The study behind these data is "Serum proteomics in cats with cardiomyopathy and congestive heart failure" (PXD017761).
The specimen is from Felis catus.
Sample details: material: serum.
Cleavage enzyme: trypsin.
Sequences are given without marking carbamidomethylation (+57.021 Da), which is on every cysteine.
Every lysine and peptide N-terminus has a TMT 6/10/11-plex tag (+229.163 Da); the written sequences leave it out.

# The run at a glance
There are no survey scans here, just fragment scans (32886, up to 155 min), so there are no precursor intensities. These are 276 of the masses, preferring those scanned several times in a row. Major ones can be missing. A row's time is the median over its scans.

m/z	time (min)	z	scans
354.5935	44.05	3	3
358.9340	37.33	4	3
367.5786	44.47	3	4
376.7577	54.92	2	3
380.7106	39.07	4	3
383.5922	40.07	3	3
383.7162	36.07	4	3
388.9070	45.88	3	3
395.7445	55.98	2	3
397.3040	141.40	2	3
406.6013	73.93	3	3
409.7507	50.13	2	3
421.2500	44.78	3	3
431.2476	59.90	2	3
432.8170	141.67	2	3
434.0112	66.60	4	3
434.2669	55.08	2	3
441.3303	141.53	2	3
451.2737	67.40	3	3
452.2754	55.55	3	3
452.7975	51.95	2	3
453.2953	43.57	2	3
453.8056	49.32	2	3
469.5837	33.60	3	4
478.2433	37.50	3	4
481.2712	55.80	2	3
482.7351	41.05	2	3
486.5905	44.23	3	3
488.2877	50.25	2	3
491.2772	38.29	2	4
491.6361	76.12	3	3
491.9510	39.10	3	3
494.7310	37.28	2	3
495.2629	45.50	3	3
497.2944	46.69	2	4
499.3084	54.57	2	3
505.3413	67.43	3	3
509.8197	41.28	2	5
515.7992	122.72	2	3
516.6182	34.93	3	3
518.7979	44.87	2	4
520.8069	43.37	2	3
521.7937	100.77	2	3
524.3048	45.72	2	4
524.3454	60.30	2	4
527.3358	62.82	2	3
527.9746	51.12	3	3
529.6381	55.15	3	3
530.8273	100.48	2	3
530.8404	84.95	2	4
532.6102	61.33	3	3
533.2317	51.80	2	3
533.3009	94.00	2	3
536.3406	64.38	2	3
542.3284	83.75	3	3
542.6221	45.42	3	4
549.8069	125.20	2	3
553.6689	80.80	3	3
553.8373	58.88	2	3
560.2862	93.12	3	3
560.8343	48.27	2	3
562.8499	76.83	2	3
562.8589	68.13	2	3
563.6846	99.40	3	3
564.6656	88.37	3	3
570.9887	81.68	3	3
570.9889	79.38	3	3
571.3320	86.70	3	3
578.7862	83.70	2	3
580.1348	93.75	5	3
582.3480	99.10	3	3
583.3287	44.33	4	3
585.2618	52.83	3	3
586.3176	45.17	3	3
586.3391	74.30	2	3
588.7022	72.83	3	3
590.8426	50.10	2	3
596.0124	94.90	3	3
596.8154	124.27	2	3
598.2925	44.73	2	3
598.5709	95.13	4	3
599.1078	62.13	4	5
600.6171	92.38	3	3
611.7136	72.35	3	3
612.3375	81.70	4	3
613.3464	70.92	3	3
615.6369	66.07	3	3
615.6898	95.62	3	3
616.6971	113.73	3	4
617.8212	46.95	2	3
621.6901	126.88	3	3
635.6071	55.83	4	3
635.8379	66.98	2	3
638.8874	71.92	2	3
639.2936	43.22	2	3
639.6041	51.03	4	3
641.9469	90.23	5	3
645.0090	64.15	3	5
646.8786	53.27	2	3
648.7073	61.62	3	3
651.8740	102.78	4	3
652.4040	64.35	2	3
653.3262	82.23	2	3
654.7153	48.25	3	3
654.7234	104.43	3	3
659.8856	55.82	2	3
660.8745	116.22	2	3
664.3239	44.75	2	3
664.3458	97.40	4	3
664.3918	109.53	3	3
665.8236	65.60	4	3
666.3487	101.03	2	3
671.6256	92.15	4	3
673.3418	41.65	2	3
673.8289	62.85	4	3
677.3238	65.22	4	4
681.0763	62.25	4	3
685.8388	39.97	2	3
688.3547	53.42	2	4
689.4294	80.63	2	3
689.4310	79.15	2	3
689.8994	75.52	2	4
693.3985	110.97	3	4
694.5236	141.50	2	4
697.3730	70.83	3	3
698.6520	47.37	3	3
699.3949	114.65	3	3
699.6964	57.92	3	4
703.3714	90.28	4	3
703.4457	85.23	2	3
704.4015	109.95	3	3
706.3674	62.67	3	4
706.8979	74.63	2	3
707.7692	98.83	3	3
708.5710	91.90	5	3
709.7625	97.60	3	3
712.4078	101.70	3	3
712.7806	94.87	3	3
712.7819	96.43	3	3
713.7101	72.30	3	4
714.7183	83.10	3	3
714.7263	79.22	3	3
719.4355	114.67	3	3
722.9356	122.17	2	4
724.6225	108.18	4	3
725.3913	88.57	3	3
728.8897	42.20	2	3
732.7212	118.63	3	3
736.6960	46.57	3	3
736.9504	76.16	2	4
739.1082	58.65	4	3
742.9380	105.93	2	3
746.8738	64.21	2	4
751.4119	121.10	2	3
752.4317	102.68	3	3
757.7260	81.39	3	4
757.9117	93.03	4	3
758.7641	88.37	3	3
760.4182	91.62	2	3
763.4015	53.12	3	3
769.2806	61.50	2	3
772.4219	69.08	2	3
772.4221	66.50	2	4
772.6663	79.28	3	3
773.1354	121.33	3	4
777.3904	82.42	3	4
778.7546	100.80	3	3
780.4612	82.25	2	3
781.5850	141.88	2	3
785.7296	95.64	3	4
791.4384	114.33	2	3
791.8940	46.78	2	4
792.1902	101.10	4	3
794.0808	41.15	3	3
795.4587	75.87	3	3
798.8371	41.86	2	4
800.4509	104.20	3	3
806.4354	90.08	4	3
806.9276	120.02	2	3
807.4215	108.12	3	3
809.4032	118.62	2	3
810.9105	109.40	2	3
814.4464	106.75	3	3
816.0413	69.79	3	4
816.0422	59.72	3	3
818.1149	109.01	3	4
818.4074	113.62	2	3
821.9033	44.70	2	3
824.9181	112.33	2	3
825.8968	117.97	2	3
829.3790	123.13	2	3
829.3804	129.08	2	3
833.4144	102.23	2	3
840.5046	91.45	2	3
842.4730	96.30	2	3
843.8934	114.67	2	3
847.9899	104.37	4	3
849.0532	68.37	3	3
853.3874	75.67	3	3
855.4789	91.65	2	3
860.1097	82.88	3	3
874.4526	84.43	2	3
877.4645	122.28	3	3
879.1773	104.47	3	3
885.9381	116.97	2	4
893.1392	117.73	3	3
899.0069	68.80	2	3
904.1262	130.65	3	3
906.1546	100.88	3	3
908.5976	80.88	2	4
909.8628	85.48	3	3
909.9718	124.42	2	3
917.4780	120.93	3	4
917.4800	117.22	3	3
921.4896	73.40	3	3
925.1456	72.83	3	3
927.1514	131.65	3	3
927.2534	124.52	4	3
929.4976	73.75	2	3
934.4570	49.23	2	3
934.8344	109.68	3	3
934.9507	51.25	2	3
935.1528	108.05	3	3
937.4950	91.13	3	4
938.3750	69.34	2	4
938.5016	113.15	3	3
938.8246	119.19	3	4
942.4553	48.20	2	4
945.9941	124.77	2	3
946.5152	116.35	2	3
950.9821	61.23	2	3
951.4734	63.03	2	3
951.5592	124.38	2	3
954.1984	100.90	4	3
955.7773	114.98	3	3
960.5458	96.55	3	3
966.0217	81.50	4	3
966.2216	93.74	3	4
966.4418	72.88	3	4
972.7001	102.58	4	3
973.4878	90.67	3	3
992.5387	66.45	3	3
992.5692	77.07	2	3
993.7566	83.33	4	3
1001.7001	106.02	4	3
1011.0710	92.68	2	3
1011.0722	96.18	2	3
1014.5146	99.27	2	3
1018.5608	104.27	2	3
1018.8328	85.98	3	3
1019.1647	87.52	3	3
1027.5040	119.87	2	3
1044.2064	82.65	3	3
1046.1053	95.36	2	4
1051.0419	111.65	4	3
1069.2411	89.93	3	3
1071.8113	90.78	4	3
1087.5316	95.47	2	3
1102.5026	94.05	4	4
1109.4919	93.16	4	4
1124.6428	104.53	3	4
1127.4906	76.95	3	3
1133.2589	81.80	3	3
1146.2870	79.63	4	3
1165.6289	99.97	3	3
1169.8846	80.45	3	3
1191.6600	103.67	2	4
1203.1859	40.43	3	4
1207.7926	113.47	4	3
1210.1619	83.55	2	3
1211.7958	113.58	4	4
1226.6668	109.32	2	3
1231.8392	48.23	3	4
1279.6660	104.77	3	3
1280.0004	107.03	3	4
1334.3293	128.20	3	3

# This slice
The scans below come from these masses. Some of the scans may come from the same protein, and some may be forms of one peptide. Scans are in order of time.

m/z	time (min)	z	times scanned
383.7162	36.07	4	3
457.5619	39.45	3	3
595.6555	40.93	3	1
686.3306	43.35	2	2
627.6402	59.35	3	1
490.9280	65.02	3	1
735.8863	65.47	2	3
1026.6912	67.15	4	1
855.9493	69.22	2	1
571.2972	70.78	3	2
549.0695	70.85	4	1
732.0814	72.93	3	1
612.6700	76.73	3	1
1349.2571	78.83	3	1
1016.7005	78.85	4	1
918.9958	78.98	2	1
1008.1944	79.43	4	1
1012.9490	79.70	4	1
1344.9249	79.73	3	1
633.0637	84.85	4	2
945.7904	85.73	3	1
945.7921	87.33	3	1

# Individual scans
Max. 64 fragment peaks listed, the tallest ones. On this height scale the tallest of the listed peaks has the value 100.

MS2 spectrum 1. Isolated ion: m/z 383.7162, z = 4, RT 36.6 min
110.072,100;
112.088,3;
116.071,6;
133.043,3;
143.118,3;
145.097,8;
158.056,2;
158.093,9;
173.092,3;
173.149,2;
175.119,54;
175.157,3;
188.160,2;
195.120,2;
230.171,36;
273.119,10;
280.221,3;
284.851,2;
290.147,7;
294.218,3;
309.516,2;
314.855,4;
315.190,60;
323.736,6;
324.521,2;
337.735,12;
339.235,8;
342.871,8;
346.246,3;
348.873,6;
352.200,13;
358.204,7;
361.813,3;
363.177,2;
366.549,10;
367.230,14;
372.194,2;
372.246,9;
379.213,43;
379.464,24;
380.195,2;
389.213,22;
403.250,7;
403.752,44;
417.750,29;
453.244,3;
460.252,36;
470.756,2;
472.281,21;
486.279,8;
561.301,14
Annotation: 175.119 (y1); 290.147 (y2); 389.213 (y3); 460.252 (y4); 561.301 (y5); 294.218 (b1^2+); 337.735 (b2^2+); 417.750 (b3^2+); 486.279 (b4^2+); 324.521 (b4^3+); 358.204 (b5^3+); 453.244 (b8^3+); 158.093 (y1-NH3); 273.119 (y2-NH3); 379.213 (precursor-H2O^4+); 145.097 (internal TA-CO); 173.092 (internal TA); 110.072 (imm(H)); 112.088 (imm(R-NH3)); 133.043 (imm(C(cam))); 230.171 (whole tag); 379.464 (precursor-H2O^4+ isotope)
Suggested sequence: KSCHTAVDR
How sure: 0.99

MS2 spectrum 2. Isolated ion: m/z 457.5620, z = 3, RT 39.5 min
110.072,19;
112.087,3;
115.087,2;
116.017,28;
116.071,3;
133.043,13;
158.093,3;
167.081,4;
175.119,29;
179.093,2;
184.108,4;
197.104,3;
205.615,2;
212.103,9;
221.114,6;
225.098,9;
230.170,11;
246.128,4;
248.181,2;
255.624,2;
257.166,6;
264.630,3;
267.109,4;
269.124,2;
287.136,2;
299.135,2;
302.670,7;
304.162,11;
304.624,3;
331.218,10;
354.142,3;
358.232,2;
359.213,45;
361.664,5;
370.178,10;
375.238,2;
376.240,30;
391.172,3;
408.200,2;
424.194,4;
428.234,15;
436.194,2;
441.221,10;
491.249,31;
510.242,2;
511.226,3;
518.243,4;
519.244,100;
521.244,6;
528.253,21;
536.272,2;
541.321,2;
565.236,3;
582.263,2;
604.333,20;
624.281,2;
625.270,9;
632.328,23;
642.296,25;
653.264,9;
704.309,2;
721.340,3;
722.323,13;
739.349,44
Annotation: 175.119 (y1); 304.162 (y2); 441.221 (y3); 221.114 (y3^2+); 528.253 (y4); 264.630 (y4^2+); 642.296 (y5); 739.349 (y6); 370.178 (y6^2+); 359.213 (b1); 519.244 (b2); 632.328 (b3); 158.093 (y1-NH3); 287.136 (y2-NH3); 424.194 (y3-NH3); 510.242 (y4-H2O); 511.226 (y4-NH3); 255.624 (y4-H2O^2+); 624.281 (y5-H2O); 625.270 (y5-NH3); 721.340 (y6-H2O); 722.323 (y6-NH3); 361.664 (y6-NH3^2+); 331.218 (a1); 491.249 (a2); 604.333 (a3); 184.108 (internal PN-CO); 197.104 (internal SH-CO); 212.103 (internal PN); 225.098 (internal SH); 267.109 (internal HE); 299.135 (internal PNS); 354.142 (internal SHE); 436.194 (internal PNSH); 565.236 (internal PNSHE); 110.072 (imm(H)); 112.087 (imm(R-NH3)); 133.043 (imm(C(cam))); 230.170 (whole tag)
Suggested sequence: ECIPNSHER
How sure: 0.99

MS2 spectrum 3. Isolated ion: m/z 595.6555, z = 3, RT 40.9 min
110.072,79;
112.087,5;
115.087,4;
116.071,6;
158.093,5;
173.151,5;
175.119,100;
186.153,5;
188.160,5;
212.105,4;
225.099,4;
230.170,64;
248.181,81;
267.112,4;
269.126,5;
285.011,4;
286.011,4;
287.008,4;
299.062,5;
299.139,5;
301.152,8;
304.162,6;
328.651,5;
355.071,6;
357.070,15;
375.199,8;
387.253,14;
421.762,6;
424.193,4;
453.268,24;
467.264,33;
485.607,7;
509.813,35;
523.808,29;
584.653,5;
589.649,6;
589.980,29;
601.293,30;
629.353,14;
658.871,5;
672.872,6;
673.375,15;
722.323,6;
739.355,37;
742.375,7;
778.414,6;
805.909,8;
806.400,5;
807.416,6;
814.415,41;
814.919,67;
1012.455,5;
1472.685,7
Relative to scan 2, the neutral mass is about 414.28 Da heavier. Shared peaks include that scan's y1, y2 and y6.
Annotation: 175.119 (y1); 304.162 (y2); 739.355 (y6); 1012.455 (y8); 387.253 (b3^2+); 467.264 (b4^2+); 523.808 (b5^2+); 629.353 (b7^2+); 672.872 (b8^2+); 805.909 (b10^2+); 158.093 (y1-NH3); 424.193 (y3-NH3); 212.105 (y3-H2O^2+); 722.323 (y6-NH3); 589.649 (precursor-H2O^3+); 589.980 (precursor-NH3^3+); 225.099 (internal SH); 267.112 (internal HE); 110.072 (imm(H)); 112.087 (imm(R-NH3)); 230.170 (whole tag)
Suggested sequence: GKECIPNSHER
How sure: 0.99

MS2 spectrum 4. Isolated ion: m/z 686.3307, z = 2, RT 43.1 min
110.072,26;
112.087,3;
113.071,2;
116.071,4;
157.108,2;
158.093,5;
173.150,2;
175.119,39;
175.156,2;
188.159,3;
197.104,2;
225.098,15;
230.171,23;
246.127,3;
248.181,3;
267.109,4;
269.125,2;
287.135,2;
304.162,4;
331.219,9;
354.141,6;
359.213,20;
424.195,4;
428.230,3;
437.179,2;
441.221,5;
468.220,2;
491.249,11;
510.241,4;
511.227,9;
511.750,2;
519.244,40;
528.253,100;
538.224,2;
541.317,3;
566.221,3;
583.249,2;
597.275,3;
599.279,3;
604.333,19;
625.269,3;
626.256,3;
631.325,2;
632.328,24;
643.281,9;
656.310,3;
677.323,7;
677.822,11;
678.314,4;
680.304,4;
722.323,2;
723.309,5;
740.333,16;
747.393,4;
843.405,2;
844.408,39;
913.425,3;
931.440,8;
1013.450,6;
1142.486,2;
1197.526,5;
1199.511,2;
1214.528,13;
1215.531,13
Relative to scan 2, this peptide measures about 0.98 Da heavier. Recurring here: that scan's b1, b2, b3, y1, y2, y3 and y4. Moved by the same mass: that scan's y5 to 643.281, y6 to 740.333.
Annotation: 175.119 (y1); 304.162 (y2); 441.221 (y3); 528.253 (y4); 643.281 (y5); 740.333 (y6); 1013.450 (y8); 359.213 (b1); 519.244 (b2); 632.328 (b3); 844.408 (b5); 931.440 (b6); 599.279 (b8^2+); 157.108 (y1-H2O); 158.093 (y1-NH3); 287.135 (y2-NH3); 424.195 (y3-NH3); 510.241 (y4-H2O); 511.227 (y4-NH3); 625.269 (y5-H2O); 626.256 (y5-NH3); 722.323 (y6-H2O); 723.309 (y6-NH3); 913.425 (b6-H2O); 331.219 (a1); 491.249 (a2); 604.333 (a3); 677.323 (precursor-H2O^2+); 677.822 (precursor-NH3^2+); 197.104 (internal SH-CO); 225.098 (internal SH); 267.109 (internal HE); 354.141 (internal SHE); 437.179 (internal PN[+0.9840]SH); 566.221 (internal PN[+0.9840]SHE); 110.072 (imm(H)); 112.087 (imm(R-NH3)); 230.171 (whole tag)
Suggested sequence: ECIPN[+0.9840]SHER
How sure: 0.99

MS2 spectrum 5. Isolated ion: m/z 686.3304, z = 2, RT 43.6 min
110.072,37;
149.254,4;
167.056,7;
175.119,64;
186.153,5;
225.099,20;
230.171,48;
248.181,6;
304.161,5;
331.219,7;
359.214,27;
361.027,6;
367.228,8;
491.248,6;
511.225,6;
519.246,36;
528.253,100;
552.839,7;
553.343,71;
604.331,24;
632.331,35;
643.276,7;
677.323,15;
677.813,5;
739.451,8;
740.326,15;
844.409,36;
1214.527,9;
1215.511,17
Same precursor as scan 4. Shared peaks include that scan's b2, b3, b5, y1, y2, y4, y5 and y6.
Annotation: 175.119 (y1); 304.161 (y2); 528.253 (y4); 643.276 (y5); 740.326 (y6); 359.214 (b1); 519.246 (b2); 632.331 (b3); 844.409 (b5); 511.225 (y4-NH3); 331.219 (a1); 491.248 (a2); 604.331 (a3); 677.323 (precursor-H2O^2+); 677.813 (precursor-NH3^2+); 225.099 (internal SH); 110.072 (imm(H)); 230.171 (whole tag)
Suggested sequence: ECIPN[+0.9840]SHER
How sure: 0.99

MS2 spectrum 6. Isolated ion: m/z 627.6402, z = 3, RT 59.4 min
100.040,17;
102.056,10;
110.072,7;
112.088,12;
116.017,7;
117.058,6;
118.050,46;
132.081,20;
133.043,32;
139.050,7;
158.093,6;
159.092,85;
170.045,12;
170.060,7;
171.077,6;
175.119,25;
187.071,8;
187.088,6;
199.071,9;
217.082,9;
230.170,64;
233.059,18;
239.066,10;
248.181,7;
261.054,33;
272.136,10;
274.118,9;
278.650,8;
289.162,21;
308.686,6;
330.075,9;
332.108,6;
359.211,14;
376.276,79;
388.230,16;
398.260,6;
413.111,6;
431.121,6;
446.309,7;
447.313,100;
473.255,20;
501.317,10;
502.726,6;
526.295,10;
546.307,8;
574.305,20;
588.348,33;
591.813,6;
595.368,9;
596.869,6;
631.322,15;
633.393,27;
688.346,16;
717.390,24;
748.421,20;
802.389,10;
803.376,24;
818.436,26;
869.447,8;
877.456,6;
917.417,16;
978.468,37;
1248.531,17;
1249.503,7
Annotation: 376.276 (y1); 447.313 (y2); 633.393 (y3); 748.421 (y4); 877.456 (y5); 359.211 (b1); 473.255 (b2); 574.305 (b3); 631.322 (b4); 688.346 (b5); 803.376 (b6); 917.417 (b7); 1248.531 (b10); 308.686 (y3-NH3^2+); 546.307 (a3); 199.071 (internal SE-H2O); 217.082 (internal SE); 332.108 (internal SED); 102.056 (imm(E)); 159.092 (imm(W)); 230.170 (whole tag)
Suggested sequence: ENTGGN[+0.9840]NSEDWAK
How sure: 0.65
Runners-up: ENTGGNN[+0.9840]SEDWAK (0.35)
Same sequence; the site is what is uncertain.

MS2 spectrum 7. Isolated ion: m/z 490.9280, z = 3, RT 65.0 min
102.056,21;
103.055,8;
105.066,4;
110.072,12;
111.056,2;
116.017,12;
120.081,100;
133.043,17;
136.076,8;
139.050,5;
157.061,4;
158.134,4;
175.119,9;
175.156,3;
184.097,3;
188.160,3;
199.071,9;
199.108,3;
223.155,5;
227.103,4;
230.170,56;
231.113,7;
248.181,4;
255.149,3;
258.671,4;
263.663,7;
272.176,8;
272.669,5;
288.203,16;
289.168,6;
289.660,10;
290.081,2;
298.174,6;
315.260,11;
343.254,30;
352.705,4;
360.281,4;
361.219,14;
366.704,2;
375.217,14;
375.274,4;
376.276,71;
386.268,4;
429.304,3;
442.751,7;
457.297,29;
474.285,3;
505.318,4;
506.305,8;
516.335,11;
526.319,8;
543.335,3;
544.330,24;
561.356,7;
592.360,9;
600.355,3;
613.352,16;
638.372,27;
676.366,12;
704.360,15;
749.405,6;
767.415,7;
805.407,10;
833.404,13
Annotation: 376.276 (y1); 638.372 (y3); 767.415 (y4); 343.254 (b1); 457.297 (b2); 544.330 (b3); 704.360 (b4); 833.404 (b5); 749.405 (y4-H2O); 526.319 (b3-H2O); 315.260 (a1); 429.304 (a2); 516.335 (a3); 676.366 (a4); 805.407 (a5); 290.081 (internal CE); 102.056 (imm(E)); 120.081 (imm(F)); 133.043 (imm(C(cam))); 230.170 (whole tag)
Suggested sequence: INSCEFDK
How sure: 0.99

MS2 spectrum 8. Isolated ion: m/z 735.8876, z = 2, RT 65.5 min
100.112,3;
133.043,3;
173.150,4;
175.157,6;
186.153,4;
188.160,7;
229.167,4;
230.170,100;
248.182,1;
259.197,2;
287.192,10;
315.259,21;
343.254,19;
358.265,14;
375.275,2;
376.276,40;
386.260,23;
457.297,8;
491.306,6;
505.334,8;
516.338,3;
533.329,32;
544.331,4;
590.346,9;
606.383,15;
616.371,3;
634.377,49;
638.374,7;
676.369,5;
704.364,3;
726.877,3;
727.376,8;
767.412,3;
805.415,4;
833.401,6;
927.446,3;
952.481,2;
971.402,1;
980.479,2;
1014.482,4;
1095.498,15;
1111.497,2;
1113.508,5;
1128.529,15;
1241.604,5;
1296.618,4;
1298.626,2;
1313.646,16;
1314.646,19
The same neutral mass as scan 7, at another charge and at about the same time. Recurring here: scan 7's b1, b2, b3, b4, b5, y1, y3 and y4.
Annotation: 376.276 (y1); 491.306 (y2); 638.374 (y3); 767.412 (y4); 927.446 (y5); 1014.482 (y6); 1128.529 (y7); 343.254 (b1); 457.297 (b2); 544.331 (b3); 704.364 (b4); 833.401 (b5); 980.479 (b6); 1095.498 (b7); 358.265 (y1-H2O); 1111.497 (y7-NH3); 315.259 (a1); 516.338 (a3); 676.369 (a4); 805.415 (a5); 952.481 (a6); 726.877 (precursor-H2O^2+); 727.376 (precursor-NH3^2+); 133.043 (imm(C(cam))); 230.170 (whole tag)
Suggested sequence: INSCEFDK
How sure: 0.99

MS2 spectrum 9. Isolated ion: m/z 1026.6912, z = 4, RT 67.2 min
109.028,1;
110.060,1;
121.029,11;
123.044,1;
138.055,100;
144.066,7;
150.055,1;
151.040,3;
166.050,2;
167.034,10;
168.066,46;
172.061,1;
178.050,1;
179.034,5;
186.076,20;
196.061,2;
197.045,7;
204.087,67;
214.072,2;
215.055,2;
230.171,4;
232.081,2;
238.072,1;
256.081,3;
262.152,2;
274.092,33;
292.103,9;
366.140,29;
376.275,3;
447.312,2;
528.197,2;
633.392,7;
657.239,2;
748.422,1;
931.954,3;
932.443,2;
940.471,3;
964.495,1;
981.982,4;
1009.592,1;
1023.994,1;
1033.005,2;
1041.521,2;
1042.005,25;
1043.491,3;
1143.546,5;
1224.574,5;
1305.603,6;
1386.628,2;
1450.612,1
Annotation: 376.275 (y1); 447.312 (y2); 633.392 (y3); 748.422 (y4); 964.495 (y6); 138.055 (HexNAc fragment oxonium); 144.066 (HexNAc fragment oxonium); 168.066 (HexNAc-2H2O oxonium); 186.076 (HexNAc-H2O oxonium); 204.087 (HexNAc oxonium); 366.140 (HexHexNAc oxonium); 528.197 (Hex2HexNAc oxonium); 940.471 (Y0^2+); 1042.005 (Y1^2+); 1143.546 (Y2^2+); 1224.574 (Y3^2+); 1305.603 (Y4^2+); 1386.628 (Y5^2+); 230.171 (whole tag)
Suggested sequence: ENTGGNNSEDWAK plus an N-glycan near 2223 Da; its composition is open, taking the precursor as the M+1 isotope peak
How sure: 0.90

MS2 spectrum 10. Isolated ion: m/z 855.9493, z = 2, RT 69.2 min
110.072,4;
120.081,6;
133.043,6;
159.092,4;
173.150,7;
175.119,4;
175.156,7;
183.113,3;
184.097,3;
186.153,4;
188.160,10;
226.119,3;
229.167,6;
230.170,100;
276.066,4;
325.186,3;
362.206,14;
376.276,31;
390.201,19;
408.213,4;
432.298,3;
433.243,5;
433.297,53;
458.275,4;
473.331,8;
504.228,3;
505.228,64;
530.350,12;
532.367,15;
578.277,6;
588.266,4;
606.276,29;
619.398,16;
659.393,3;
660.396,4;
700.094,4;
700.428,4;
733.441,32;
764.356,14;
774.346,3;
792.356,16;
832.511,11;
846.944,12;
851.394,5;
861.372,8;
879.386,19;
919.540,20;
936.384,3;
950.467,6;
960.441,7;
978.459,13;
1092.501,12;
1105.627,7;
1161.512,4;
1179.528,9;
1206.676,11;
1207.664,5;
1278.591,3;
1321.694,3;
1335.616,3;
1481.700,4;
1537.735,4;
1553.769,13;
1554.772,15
Annotation: 376.276 (y1); 433.297 (y2); 532.367 (y3); 619.398 (y4); 733.441 (y5); 832.511 (y6); 919.540 (y7); 1105.627 (y8); 1206.676 (y9); 1321.694 (y10); 390.201 (b1); 505.228 (b2); 606.276 (b3); 792.356 (b4); 879.386 (b5); 978.459 (b6); 1092.501 (b7); 1179.528 (b8); 1278.591 (b9); 1335.616 (b10); 588.266 (b3-H2O); 774.346 (b4-H2O); 861.372 (b5-H2O); 960.441 (b6-H2O); 1161.512 (b8-H2O); 362.206 (a1); 578.277 (a3); 764.356 (a4); 851.394 (a5); 950.467 (a6); 846.944 (precursor-H2O^2+); 133.043 (imm(C(cam))); 159.092 (imm(W)); 230.170 (whole tag)
Suggested sequence: CDTWSVNSVGK
How sure: 0.99

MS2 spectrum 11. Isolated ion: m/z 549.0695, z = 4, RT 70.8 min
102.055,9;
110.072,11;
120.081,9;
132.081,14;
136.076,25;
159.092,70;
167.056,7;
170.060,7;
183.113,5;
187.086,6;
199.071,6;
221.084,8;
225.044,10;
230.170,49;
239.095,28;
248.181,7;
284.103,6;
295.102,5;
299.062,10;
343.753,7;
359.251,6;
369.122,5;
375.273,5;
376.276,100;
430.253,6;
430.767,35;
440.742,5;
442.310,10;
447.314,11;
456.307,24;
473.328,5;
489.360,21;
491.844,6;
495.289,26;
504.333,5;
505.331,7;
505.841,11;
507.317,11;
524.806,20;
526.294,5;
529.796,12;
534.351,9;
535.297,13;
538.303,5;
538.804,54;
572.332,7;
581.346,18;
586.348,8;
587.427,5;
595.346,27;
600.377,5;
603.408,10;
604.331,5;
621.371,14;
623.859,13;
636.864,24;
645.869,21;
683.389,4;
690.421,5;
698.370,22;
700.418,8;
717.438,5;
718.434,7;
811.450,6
Annotation: 376.276 (y1); 489.360 (y2); 603.408 (y3); 587.427 (b1); 430.767 (b4^2+); 495.289 (b5^2+); 538.804 (b6^2+); 595.346 (b7^2+); 645.869 (b8^2+); 359.251 (y1-NH3); 700.418 (y4-NH3); 529.796 (b6-H2O^2+); 636.864 (b8-H2O^2+); 102.055 (imm(E)); 159.092 (imm(W)); 230.170 (whole tag)
Suggested sequence: KSADESLTWNNLK
How sure: 0.99

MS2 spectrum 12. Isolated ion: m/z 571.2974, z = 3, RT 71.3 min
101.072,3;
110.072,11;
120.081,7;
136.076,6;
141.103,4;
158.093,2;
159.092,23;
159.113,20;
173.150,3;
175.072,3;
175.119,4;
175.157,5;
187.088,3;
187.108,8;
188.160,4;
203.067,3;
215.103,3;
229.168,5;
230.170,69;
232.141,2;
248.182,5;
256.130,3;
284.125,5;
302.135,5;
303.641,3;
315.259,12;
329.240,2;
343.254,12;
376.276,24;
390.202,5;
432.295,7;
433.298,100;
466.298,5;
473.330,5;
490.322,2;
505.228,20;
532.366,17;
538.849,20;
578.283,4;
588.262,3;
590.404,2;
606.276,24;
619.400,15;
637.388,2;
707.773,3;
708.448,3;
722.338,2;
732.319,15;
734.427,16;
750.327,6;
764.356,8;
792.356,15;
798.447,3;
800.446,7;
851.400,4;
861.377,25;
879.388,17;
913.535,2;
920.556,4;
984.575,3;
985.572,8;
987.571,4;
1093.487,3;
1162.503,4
Compared with scan 10, this peptide measures about 0.99 Da heavier. The peaks in common include that scan's b2, b3, b4, b5, y1, y2, y3 and y4. Moved by the same mass: scan 10's b7 to 1093.487, y5 to 734.427.
Annotation: 376.276 (y1); 433.298 (y2); 532.366 (y3); 619.400 (y4); 734.427 (y5); 390.202 (b1); 505.228 (b2); 606.276 (b3); 792.356 (b4); 879.388 (b5); 1093.487 (b7); 588.262 (b3-H2O); 861.377 (b5-H2O); 1162.503 (b8-H2O); 578.283 (a3); 764.356 (a4); 159.113 (internal SV-CO); 175.072 (internal N[+0.9840]S-CO); 187.108 (internal SV); 203.067 (internal N[+0.9840]S); 215.103 (internal VN[+0.9840]); 284.125 (internal SVN[+0.9840]-H2O); 302.135 (internal SVN[+0.9840]); 159.092 (imm(W)); 230.170 (whole tag)
Suggested sequence: CDTWSVN[+0.9840]SVGK
How sure: 0.99

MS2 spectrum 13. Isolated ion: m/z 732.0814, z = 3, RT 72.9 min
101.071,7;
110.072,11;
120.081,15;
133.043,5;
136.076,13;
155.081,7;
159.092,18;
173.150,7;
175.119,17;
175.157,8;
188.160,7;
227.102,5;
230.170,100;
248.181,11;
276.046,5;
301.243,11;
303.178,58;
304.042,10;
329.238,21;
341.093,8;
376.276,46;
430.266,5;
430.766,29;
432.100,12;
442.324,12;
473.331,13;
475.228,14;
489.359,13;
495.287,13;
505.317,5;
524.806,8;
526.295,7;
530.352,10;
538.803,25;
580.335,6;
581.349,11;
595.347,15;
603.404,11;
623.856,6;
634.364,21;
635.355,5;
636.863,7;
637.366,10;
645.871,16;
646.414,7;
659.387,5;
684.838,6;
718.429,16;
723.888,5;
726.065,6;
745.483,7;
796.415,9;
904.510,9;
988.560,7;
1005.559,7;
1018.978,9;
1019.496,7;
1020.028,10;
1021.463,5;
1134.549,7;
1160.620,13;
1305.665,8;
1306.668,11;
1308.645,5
Relative to scan 11, the neutral mass is about 0.97 Da heavier. The peaks in common include scan 11's b4^2+, b5^2+, b6^2+, b7^2+, b8^2+, y1, y2 and y3.
Annotation: 376.276 (y1); 489.359 (y2); 603.404 (y3); 718.429 (y4); 904.510 (y5); 1005.559 (y6); 430.766 (b4^2+); 495.287 (b5^2+); 538.803 (b6^2+); 595.347 (b7^2+); 645.871 (b8^2+); 796.415 (b10^2+); 636.863 (b8-H2O^2+); 159.092 (imm(W)); 230.170 (whole tag); 637.366 (b8-H2O^2+ isotope)
Suggested sequence: KSADESLTWN[+0.9840]NLK
How sure: 0.98

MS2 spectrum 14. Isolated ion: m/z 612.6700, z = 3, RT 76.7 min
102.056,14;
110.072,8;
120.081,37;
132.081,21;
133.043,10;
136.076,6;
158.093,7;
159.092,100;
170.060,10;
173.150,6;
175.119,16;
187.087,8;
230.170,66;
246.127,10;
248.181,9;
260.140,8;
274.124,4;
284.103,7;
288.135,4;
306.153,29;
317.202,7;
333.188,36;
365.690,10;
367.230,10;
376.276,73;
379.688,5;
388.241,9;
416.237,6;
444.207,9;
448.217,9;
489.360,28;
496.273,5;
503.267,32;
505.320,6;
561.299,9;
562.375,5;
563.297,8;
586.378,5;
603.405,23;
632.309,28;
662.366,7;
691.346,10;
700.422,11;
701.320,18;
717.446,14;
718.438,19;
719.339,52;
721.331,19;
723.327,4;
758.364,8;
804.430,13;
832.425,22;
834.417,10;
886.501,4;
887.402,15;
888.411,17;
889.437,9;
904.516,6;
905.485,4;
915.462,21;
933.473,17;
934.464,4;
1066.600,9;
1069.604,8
Relative to scan 11, this peptide measures about 357.26 Da lighter. Recurring here: that scan's y1, y2 and y3.
Annotation: 376.276 (y1); 489.360 (y2); 603.405 (y3); 717.446 (y4); 317.202 (b1); 388.241 (b2); 503.267 (b3); 632.309 (b4); 719.339 (b5); 832.425 (b6); 933.473 (b7); 586.378 (y3-NH3); 700.422 (y4-NH3); 886.501 (y5-NH3); 915.462 (b7-H2O); 691.346 (a5); 804.430 (a6); 260.140 (internal TW-CO); 288.135 (internal TW); 102.056 (imm(E)); 159.092 (imm(W)); 230.170 (whole tag)
Suggested sequence: SADESLTWNNLK
How sure: 0.99

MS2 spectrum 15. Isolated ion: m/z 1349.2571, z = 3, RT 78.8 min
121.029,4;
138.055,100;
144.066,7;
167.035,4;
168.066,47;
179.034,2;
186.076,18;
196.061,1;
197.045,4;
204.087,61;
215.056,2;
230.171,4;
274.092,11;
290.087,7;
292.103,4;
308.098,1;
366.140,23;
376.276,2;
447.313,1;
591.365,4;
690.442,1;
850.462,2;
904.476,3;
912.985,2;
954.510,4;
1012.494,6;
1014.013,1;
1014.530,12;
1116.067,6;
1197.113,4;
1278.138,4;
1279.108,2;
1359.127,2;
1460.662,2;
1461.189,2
Annotation: 376.276 (y1); 447.313 (y2); 591.365 (y4); 690.442 (y5); 850.462 (y6); 138.055 (HexNAc fragment oxonium); 144.066 (HexNAc fragment oxonium); 168.066 (HexNAc-2H2O oxonium); 186.076 (HexNAc-H2O oxonium); 204.087 (HexNAc oxonium); 274.092 (NeuAc-H2O oxonium); 290.087 (NeuGc-H2O oxonium); 292.103 (NeuAc oxonium); 308.098 (NeuGc oxonium); 366.140 (HexHexNAc oxonium); 912.985 (Y0^2+); 1014.530 (Y1^2+); 1116.067 (Y2^2+); 230.171 (whole tag)
Suggested sequence: N[+2220.7674]SSLCALCVGSAK
How sure: 0.90

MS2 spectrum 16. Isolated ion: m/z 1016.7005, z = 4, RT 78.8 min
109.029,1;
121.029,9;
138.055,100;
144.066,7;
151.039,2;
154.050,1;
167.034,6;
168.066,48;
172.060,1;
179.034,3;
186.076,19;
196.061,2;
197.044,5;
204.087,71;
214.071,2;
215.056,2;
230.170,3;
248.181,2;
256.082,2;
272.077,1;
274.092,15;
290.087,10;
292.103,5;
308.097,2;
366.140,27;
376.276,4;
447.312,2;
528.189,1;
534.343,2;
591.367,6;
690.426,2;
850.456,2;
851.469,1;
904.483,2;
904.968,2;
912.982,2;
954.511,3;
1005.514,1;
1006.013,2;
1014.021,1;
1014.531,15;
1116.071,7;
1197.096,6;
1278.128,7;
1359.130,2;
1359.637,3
Annotation: 376.276 (y1); 447.312 (y2); 534.343 (y3); 591.367 (y4); 690.426 (y5); 850.456 (y6); 138.055 (HexNAc fragment oxonium); 144.066 (HexNAc fragment oxonium); 168.066 (HexNAc-2H2O oxonium); 186.076 (HexNAc-H2O oxonium); 204.087 (HexNAc oxonium); 366.140 (HexHexNAc oxonium); 528.189 (Hex2HexNAc oxonium); 912.982 (Y0^2+); 1014.531 (Y1^2+); 1116.071 (Y2^2+); 1197.096 (Y3^2+); 1278.128 (Y4^2+); 1359.130 (Y5^2+); 230.170 (whole tag); 1359.637 (Y5^2+ isotope)
Suggested sequence: NSSLCALCVGSAK plus an N-glycan near 2239 Da; its composition is open
How sure: 0.90

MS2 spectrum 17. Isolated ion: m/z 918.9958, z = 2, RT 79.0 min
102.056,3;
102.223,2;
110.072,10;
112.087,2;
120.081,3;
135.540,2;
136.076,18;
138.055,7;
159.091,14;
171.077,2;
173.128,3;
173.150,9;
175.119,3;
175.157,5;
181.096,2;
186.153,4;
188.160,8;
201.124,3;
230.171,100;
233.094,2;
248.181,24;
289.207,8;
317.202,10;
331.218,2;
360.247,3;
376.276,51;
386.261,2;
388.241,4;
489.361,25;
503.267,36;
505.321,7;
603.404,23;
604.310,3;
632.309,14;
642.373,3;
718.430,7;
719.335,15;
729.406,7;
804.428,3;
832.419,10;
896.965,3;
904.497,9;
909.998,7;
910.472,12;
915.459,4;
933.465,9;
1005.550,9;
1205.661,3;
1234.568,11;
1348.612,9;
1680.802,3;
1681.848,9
Against scan 14, this peptide measures about 0.99 Da heavier. Recurring here: scan 14's b3, b4, b5, b6, b7, y1, y2 and y3. Moved by the same mass: that scan's y4 to 718.430.
Annotation: 376.276 (y1); 489.361 (y2); 603.404 (y3); 718.430 (y4); 904.497 (y5); 1005.550 (y6); 1205.661 (y8); 317.202 (b1); 388.241 (b2); 503.267 (b3); 632.309 (b4); 719.335 (b5); 832.419 (b6); 933.465 (b7); 1234.568 (b9); 1348.612 (b10); 915.459 (b7-H2O); 289.207 (a1); 360.247 (a2); 604.310 (a4); 804.428 (a6); 909.998 (precursor-H2O^2+); 910.472 (precursor-NH3^2+); 173.128 (internal SL-CO); 201.124 (internal SL); 102.056 (imm(E)); 159.091 (imm(W)); 230.171 (whole tag)
Suggested sequence: SADESLTWN[+0.9840]NLK
How sure: 0.99

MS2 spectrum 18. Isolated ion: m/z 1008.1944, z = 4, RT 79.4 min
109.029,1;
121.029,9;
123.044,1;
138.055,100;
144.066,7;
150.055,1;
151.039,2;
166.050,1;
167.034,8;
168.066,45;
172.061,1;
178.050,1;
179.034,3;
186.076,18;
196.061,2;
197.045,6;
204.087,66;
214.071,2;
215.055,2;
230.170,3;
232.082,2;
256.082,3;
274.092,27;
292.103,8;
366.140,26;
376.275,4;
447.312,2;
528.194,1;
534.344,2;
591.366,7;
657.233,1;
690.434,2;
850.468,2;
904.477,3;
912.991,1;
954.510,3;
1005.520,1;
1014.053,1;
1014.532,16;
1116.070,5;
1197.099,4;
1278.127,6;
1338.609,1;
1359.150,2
Annotation: 376.275 (y1); 447.312 (y2); 534.344 (y3); 591.366 (y4); 690.434 (y5); 850.468 (y6); 138.055 (HexNAc fragment oxonium); 144.066 (HexNAc fragment oxonium); 168.066 (HexNAc-2H2O oxonium); 186.076 (HexNAc-H2O oxonium); 204.087 (HexNAc oxonium); 274.092 (NeuAc-H2O oxonium); 292.103 (NeuAc oxonium); 366.140 (HexHexNAc oxonium); 528.194 (Hex2HexNAc oxonium); 657.233 (HexHexNAcNeuAc oxonium); 912.991 (Y0^2+); 1014.532 (Y1^2+); 1116.070 (Y2^2+); 1197.099 (Y3^2+); 1278.127 (Y4^2+); 1359.150 (Y5^2+); 230.170 (whole tag)
Suggested sequence: N[+2204.7724]SSLCALCVGSAK
How sure: 0.90

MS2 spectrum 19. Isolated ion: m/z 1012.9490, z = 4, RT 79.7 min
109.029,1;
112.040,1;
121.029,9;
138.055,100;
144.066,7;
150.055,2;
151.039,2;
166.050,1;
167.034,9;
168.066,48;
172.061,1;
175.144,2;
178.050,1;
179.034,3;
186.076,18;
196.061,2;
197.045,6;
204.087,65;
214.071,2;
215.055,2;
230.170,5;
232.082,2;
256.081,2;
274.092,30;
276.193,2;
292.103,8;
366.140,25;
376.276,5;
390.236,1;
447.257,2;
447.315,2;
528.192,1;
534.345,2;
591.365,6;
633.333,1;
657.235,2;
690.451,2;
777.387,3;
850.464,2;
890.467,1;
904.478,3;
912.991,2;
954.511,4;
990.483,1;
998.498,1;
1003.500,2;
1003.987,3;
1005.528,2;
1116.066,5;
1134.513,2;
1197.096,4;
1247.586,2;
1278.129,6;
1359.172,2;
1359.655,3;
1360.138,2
Annotation: 376.276 (y1); 447.315 (y2); 534.345 (y3); 591.365 (y4); 850.464 (y6); 138.055 (HexNAc fragment oxonium); 144.066 (HexNAc fragment oxonium); 168.066 (HexNAc-2H2O oxonium); 186.076 (HexNAc-H2O oxonium); 204.087 (HexNAc oxonium); 366.140 (HexHexNAc oxonium); 528.192 (Hex2HexNAc oxonium); 912.991 (Y0^2+); 1116.066 (Y2^2+); 1197.096 (Y3^2+); 1278.129 (Y4^2+); 230.170 (whole tag)
Suggested sequence: NSSLCALCVGSAK, glycosylated (about 2223 Da of glycan, composition uncertain), taking the precursor as the M+1 isotope peak
How sure: 0.90

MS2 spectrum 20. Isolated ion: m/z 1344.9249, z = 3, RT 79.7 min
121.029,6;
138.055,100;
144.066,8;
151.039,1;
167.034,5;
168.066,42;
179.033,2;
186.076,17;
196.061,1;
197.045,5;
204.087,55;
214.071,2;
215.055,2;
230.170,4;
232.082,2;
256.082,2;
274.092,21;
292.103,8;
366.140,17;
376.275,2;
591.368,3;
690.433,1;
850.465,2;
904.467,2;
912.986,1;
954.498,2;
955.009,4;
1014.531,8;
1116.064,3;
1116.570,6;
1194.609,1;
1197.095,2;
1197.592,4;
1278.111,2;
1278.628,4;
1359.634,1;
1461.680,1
Annotation: 376.275 (y1); 591.368 (y4); 690.433 (y5); 850.465 (y6); 1194.609 (y9); 138.055 (HexNAc fragment oxonium); 144.066 (HexNAc fragment oxonium); 168.066 (HexNAc-2H2O oxonium); 186.076 (HexNAc-H2O oxonium); 204.087 (HexNAc oxonium); 274.092 (NeuAc-H2O oxonium); 292.103 (NeuAc oxonium); 366.140 (HexHexNAc oxonium); 912.986 (Y0^2+); 1014.531 (Y1^2+); 1116.064 (Y2^2+); 1197.095 (Y3^2+); 1278.111 (Y4^2+); 230.170 (whole tag); 1116.570 (Y2^2+ isotope); 1197.592 (Y3^2+ isotope)
Suggested sequence: NSSLCALCVGSAK plus an N-glycan near 2206 Da; its composition is open, taking the precursor as the M+2 isotope peak
How sure: 0.90

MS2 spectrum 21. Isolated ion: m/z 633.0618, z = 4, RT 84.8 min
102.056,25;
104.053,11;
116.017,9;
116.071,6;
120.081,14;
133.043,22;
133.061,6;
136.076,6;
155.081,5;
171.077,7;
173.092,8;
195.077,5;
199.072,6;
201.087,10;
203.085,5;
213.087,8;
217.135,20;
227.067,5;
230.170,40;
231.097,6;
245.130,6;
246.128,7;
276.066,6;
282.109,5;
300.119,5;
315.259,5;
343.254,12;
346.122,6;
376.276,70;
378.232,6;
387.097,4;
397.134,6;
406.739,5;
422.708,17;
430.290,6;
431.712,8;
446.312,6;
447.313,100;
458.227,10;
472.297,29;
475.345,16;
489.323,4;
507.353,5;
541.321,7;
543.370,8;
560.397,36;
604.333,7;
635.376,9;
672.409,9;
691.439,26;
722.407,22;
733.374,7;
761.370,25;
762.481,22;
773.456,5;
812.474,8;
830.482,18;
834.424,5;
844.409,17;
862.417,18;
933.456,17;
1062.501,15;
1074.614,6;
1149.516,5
Annotation: 376.276 (y1); 447.313 (y2); 560.397 (y3); 691.439 (y4); 762.481 (y5); 343.254 (b1); 472.297 (b2); 761.370 (b4); 862.417 (b5); 933.456 (b6); 1062.501 (b7); 430.290 (y2-NH3); 543.370 (y3-NH3); 844.409 (b5-H2O); 315.259 (a1); 604.333 (a3); 733.374 (a4); 834.424 (a5); 155.081 (internal TA-H2O); 173.092 (internal TA); 201.087 (internal AE); 203.085 (internal AM); 213.087 (internal ET-H2O); 217.135 (internal MI-CO); 231.097 (internal ET); 245.130 (internal MI); 276.066 (internal DC); 346.122 (internal TED); 102.056 (imm(E)); 104.053 (imm(M)); 133.043 (imm(C(cam))); 230.170 (whole tag)
Suggested sequence: IECETAESTEDCIAMIAK
How sure: 0.99

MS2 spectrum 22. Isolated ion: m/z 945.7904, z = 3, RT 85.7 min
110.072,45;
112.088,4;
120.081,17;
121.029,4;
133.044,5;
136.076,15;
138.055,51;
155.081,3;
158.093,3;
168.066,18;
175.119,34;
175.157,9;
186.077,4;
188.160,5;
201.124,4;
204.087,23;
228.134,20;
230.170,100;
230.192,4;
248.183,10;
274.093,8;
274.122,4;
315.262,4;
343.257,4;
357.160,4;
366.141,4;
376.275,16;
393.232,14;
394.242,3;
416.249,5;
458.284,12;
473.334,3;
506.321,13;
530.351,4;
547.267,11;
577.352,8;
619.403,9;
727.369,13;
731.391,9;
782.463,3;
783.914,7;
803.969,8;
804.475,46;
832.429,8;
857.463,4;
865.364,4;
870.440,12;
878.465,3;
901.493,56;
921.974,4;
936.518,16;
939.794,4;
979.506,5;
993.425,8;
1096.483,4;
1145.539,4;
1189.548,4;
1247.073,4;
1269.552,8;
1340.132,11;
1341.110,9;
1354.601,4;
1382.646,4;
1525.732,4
Annotation: 175.119 (y1); 547.267 (y5); 865.364 (y8); 993.425 (y9); 1269.552 (y11); 1382.646 (y12); 870.440 (y13^2+); 1189.548 (y18^2+); 1247.073 (y19^2+); 343.257 (b1); 458.284 (b2); 1096.483 (b7); 727.369 (b8^2+); 783.914 (b9^2+); 857.463 (b10^2+); 921.974 (b11^2+); 158.093 (y1-NH3); 315.262 (a1); 939.794 (precursor-H2O^3+); 112.088 (imm(R-NH3)); 120.081 (imm(F)); 133.044 (imm(C(cam))); 230.170 (whole tag)
Suggested sequence: IN[+0.9840]SCEFDKIFEQSCAPGSMR
How sure: 0.99

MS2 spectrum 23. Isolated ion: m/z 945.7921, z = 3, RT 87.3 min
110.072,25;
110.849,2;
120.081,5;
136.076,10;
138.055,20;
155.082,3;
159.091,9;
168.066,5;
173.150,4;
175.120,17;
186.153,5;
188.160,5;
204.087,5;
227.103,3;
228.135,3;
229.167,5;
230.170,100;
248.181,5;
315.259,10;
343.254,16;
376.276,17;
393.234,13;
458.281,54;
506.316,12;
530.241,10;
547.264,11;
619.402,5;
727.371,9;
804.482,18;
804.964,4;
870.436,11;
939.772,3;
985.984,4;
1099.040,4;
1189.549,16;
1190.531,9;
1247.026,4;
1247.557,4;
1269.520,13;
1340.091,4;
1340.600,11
The same precursor as scan 22, but 2 min later. Recurring here: that scan's b1, b2, b8^2+, y1, y5, y13^2+ and y18^2+.
Annotation: 175.120 (y1); 547.264 (y5); 1269.520 (y11); 870.436 (y13^2+); 1189.549 (y18^2+); 343.254 (b1); 458.281 (b2); 727.371 (b8^2+); 985.984 (b12^2+); 530.241 (y5-NH3); 315.259 (a1); 939.772 (precursor-H2O^3+); 120.081 (imm(F)); 230.170 (whole tag)
Suggested sequence: IN[+0.9840]SCEFDKIFEQSCAPGSMR
How sure: 0.85

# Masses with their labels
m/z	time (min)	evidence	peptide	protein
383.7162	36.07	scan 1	KSCHTAVDR	Serotransferrin (A0ABI7XZV6)
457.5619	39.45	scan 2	ECIPNSHER	Serotransferrin (A0ABI7XZV6)
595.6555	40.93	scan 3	GKECIPNSHER	Serotransferrin (A0ABI7XZV6)
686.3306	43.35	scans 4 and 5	ECIPN[+0.9840]SHER	Serotransferrin (A0ABI7XZV6)
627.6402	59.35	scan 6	ENTGGN[+0.9840]NSEDWAK (site uncertain)	Serotransferrin (A0ABI7XZV6)
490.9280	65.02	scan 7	INSCEFDK	Serotransferrin (A0ABI7XZV6)
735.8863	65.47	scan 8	INSCEFDK	Serotransferrin (A0ABI7XZV6)
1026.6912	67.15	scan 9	ENTGGNNSEDWAK with an N-glycan of about 2223 Da, composition not settled, taking the precursor as the M+1 isotope peak	Serotransferrin (A0ABI7XZV6)
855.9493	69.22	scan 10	CDTWSVNSVGK	Serotransferrin (A0ABI7XZV6)
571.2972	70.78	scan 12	CDTWSVN[+0.9840]SVGK	Serotransferrin (A0ABI7XZV6)
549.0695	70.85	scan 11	KSADESLTWNNLK	Serotransferrin (A0ABI7XZV6)
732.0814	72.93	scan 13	KSADESLTWN[+0.9840]NLK	Serotransferrin (A0ABI7XZV6)
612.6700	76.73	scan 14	SADESLTWNNLK	Serotransferrin (A0ABI7XZV6)
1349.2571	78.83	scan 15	N[+2220.7674]SSLCALCVGSAK	Serotransferrin (A0ABI7XZV6)
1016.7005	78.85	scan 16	NSSLCALCVGSAK, glycosylated (about 2239 Da of glycan, composition uncertain)	Serotransferrin (A0ABI7XZV6)
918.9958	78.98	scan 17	SADESLTWN[+0.9840]NLK	Serotransferrin (A0ABI7XZV6)
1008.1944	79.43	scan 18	N[+2204.7724]SSLCALCVGSAK	Serotransferrin (A0ABI7XZV6)
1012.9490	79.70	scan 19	NSSLCALCVGSAK carrying about 2223 Da of N-glycan of unsettled composition, taking the precursor as the M+1 isotope peak	Serotransferrin (A0ABI7XZV6)
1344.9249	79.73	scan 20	NSSLCALCVGSAK carrying about 2206 Da of N-glycan of unsettled composition, taking the precursor as the M+2 isotope peak	Serotransferrin (A0ABI7XZV6)
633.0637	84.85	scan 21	IECETAESTEDCIAMIAK	Serotransferrin (A0ABI7XZV6)
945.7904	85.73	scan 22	IN[+0.9840]SCEFDKIFEQSCAPGSMR	Serotransferrin (A0ABI7XZV6)
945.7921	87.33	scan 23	IN[+0.9840]SCEFDKIFEQSCAPGSMR	Serotransferrin (A0ABI7XZV6)

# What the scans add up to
- Scans 1, 2, 3, 4, 5, 6, 7, 8, 9, 10, 11, 12, 13, 14, 15, 16, 17, 18, 19, 20, 21, 22 and 23: 11 peptides of Serotransferrin (TF, A0ABI7XZV6). These scans cover residues 379-407, 459-471, 474-482, 497-529, 532-542 and 569-581 of its 708 residues.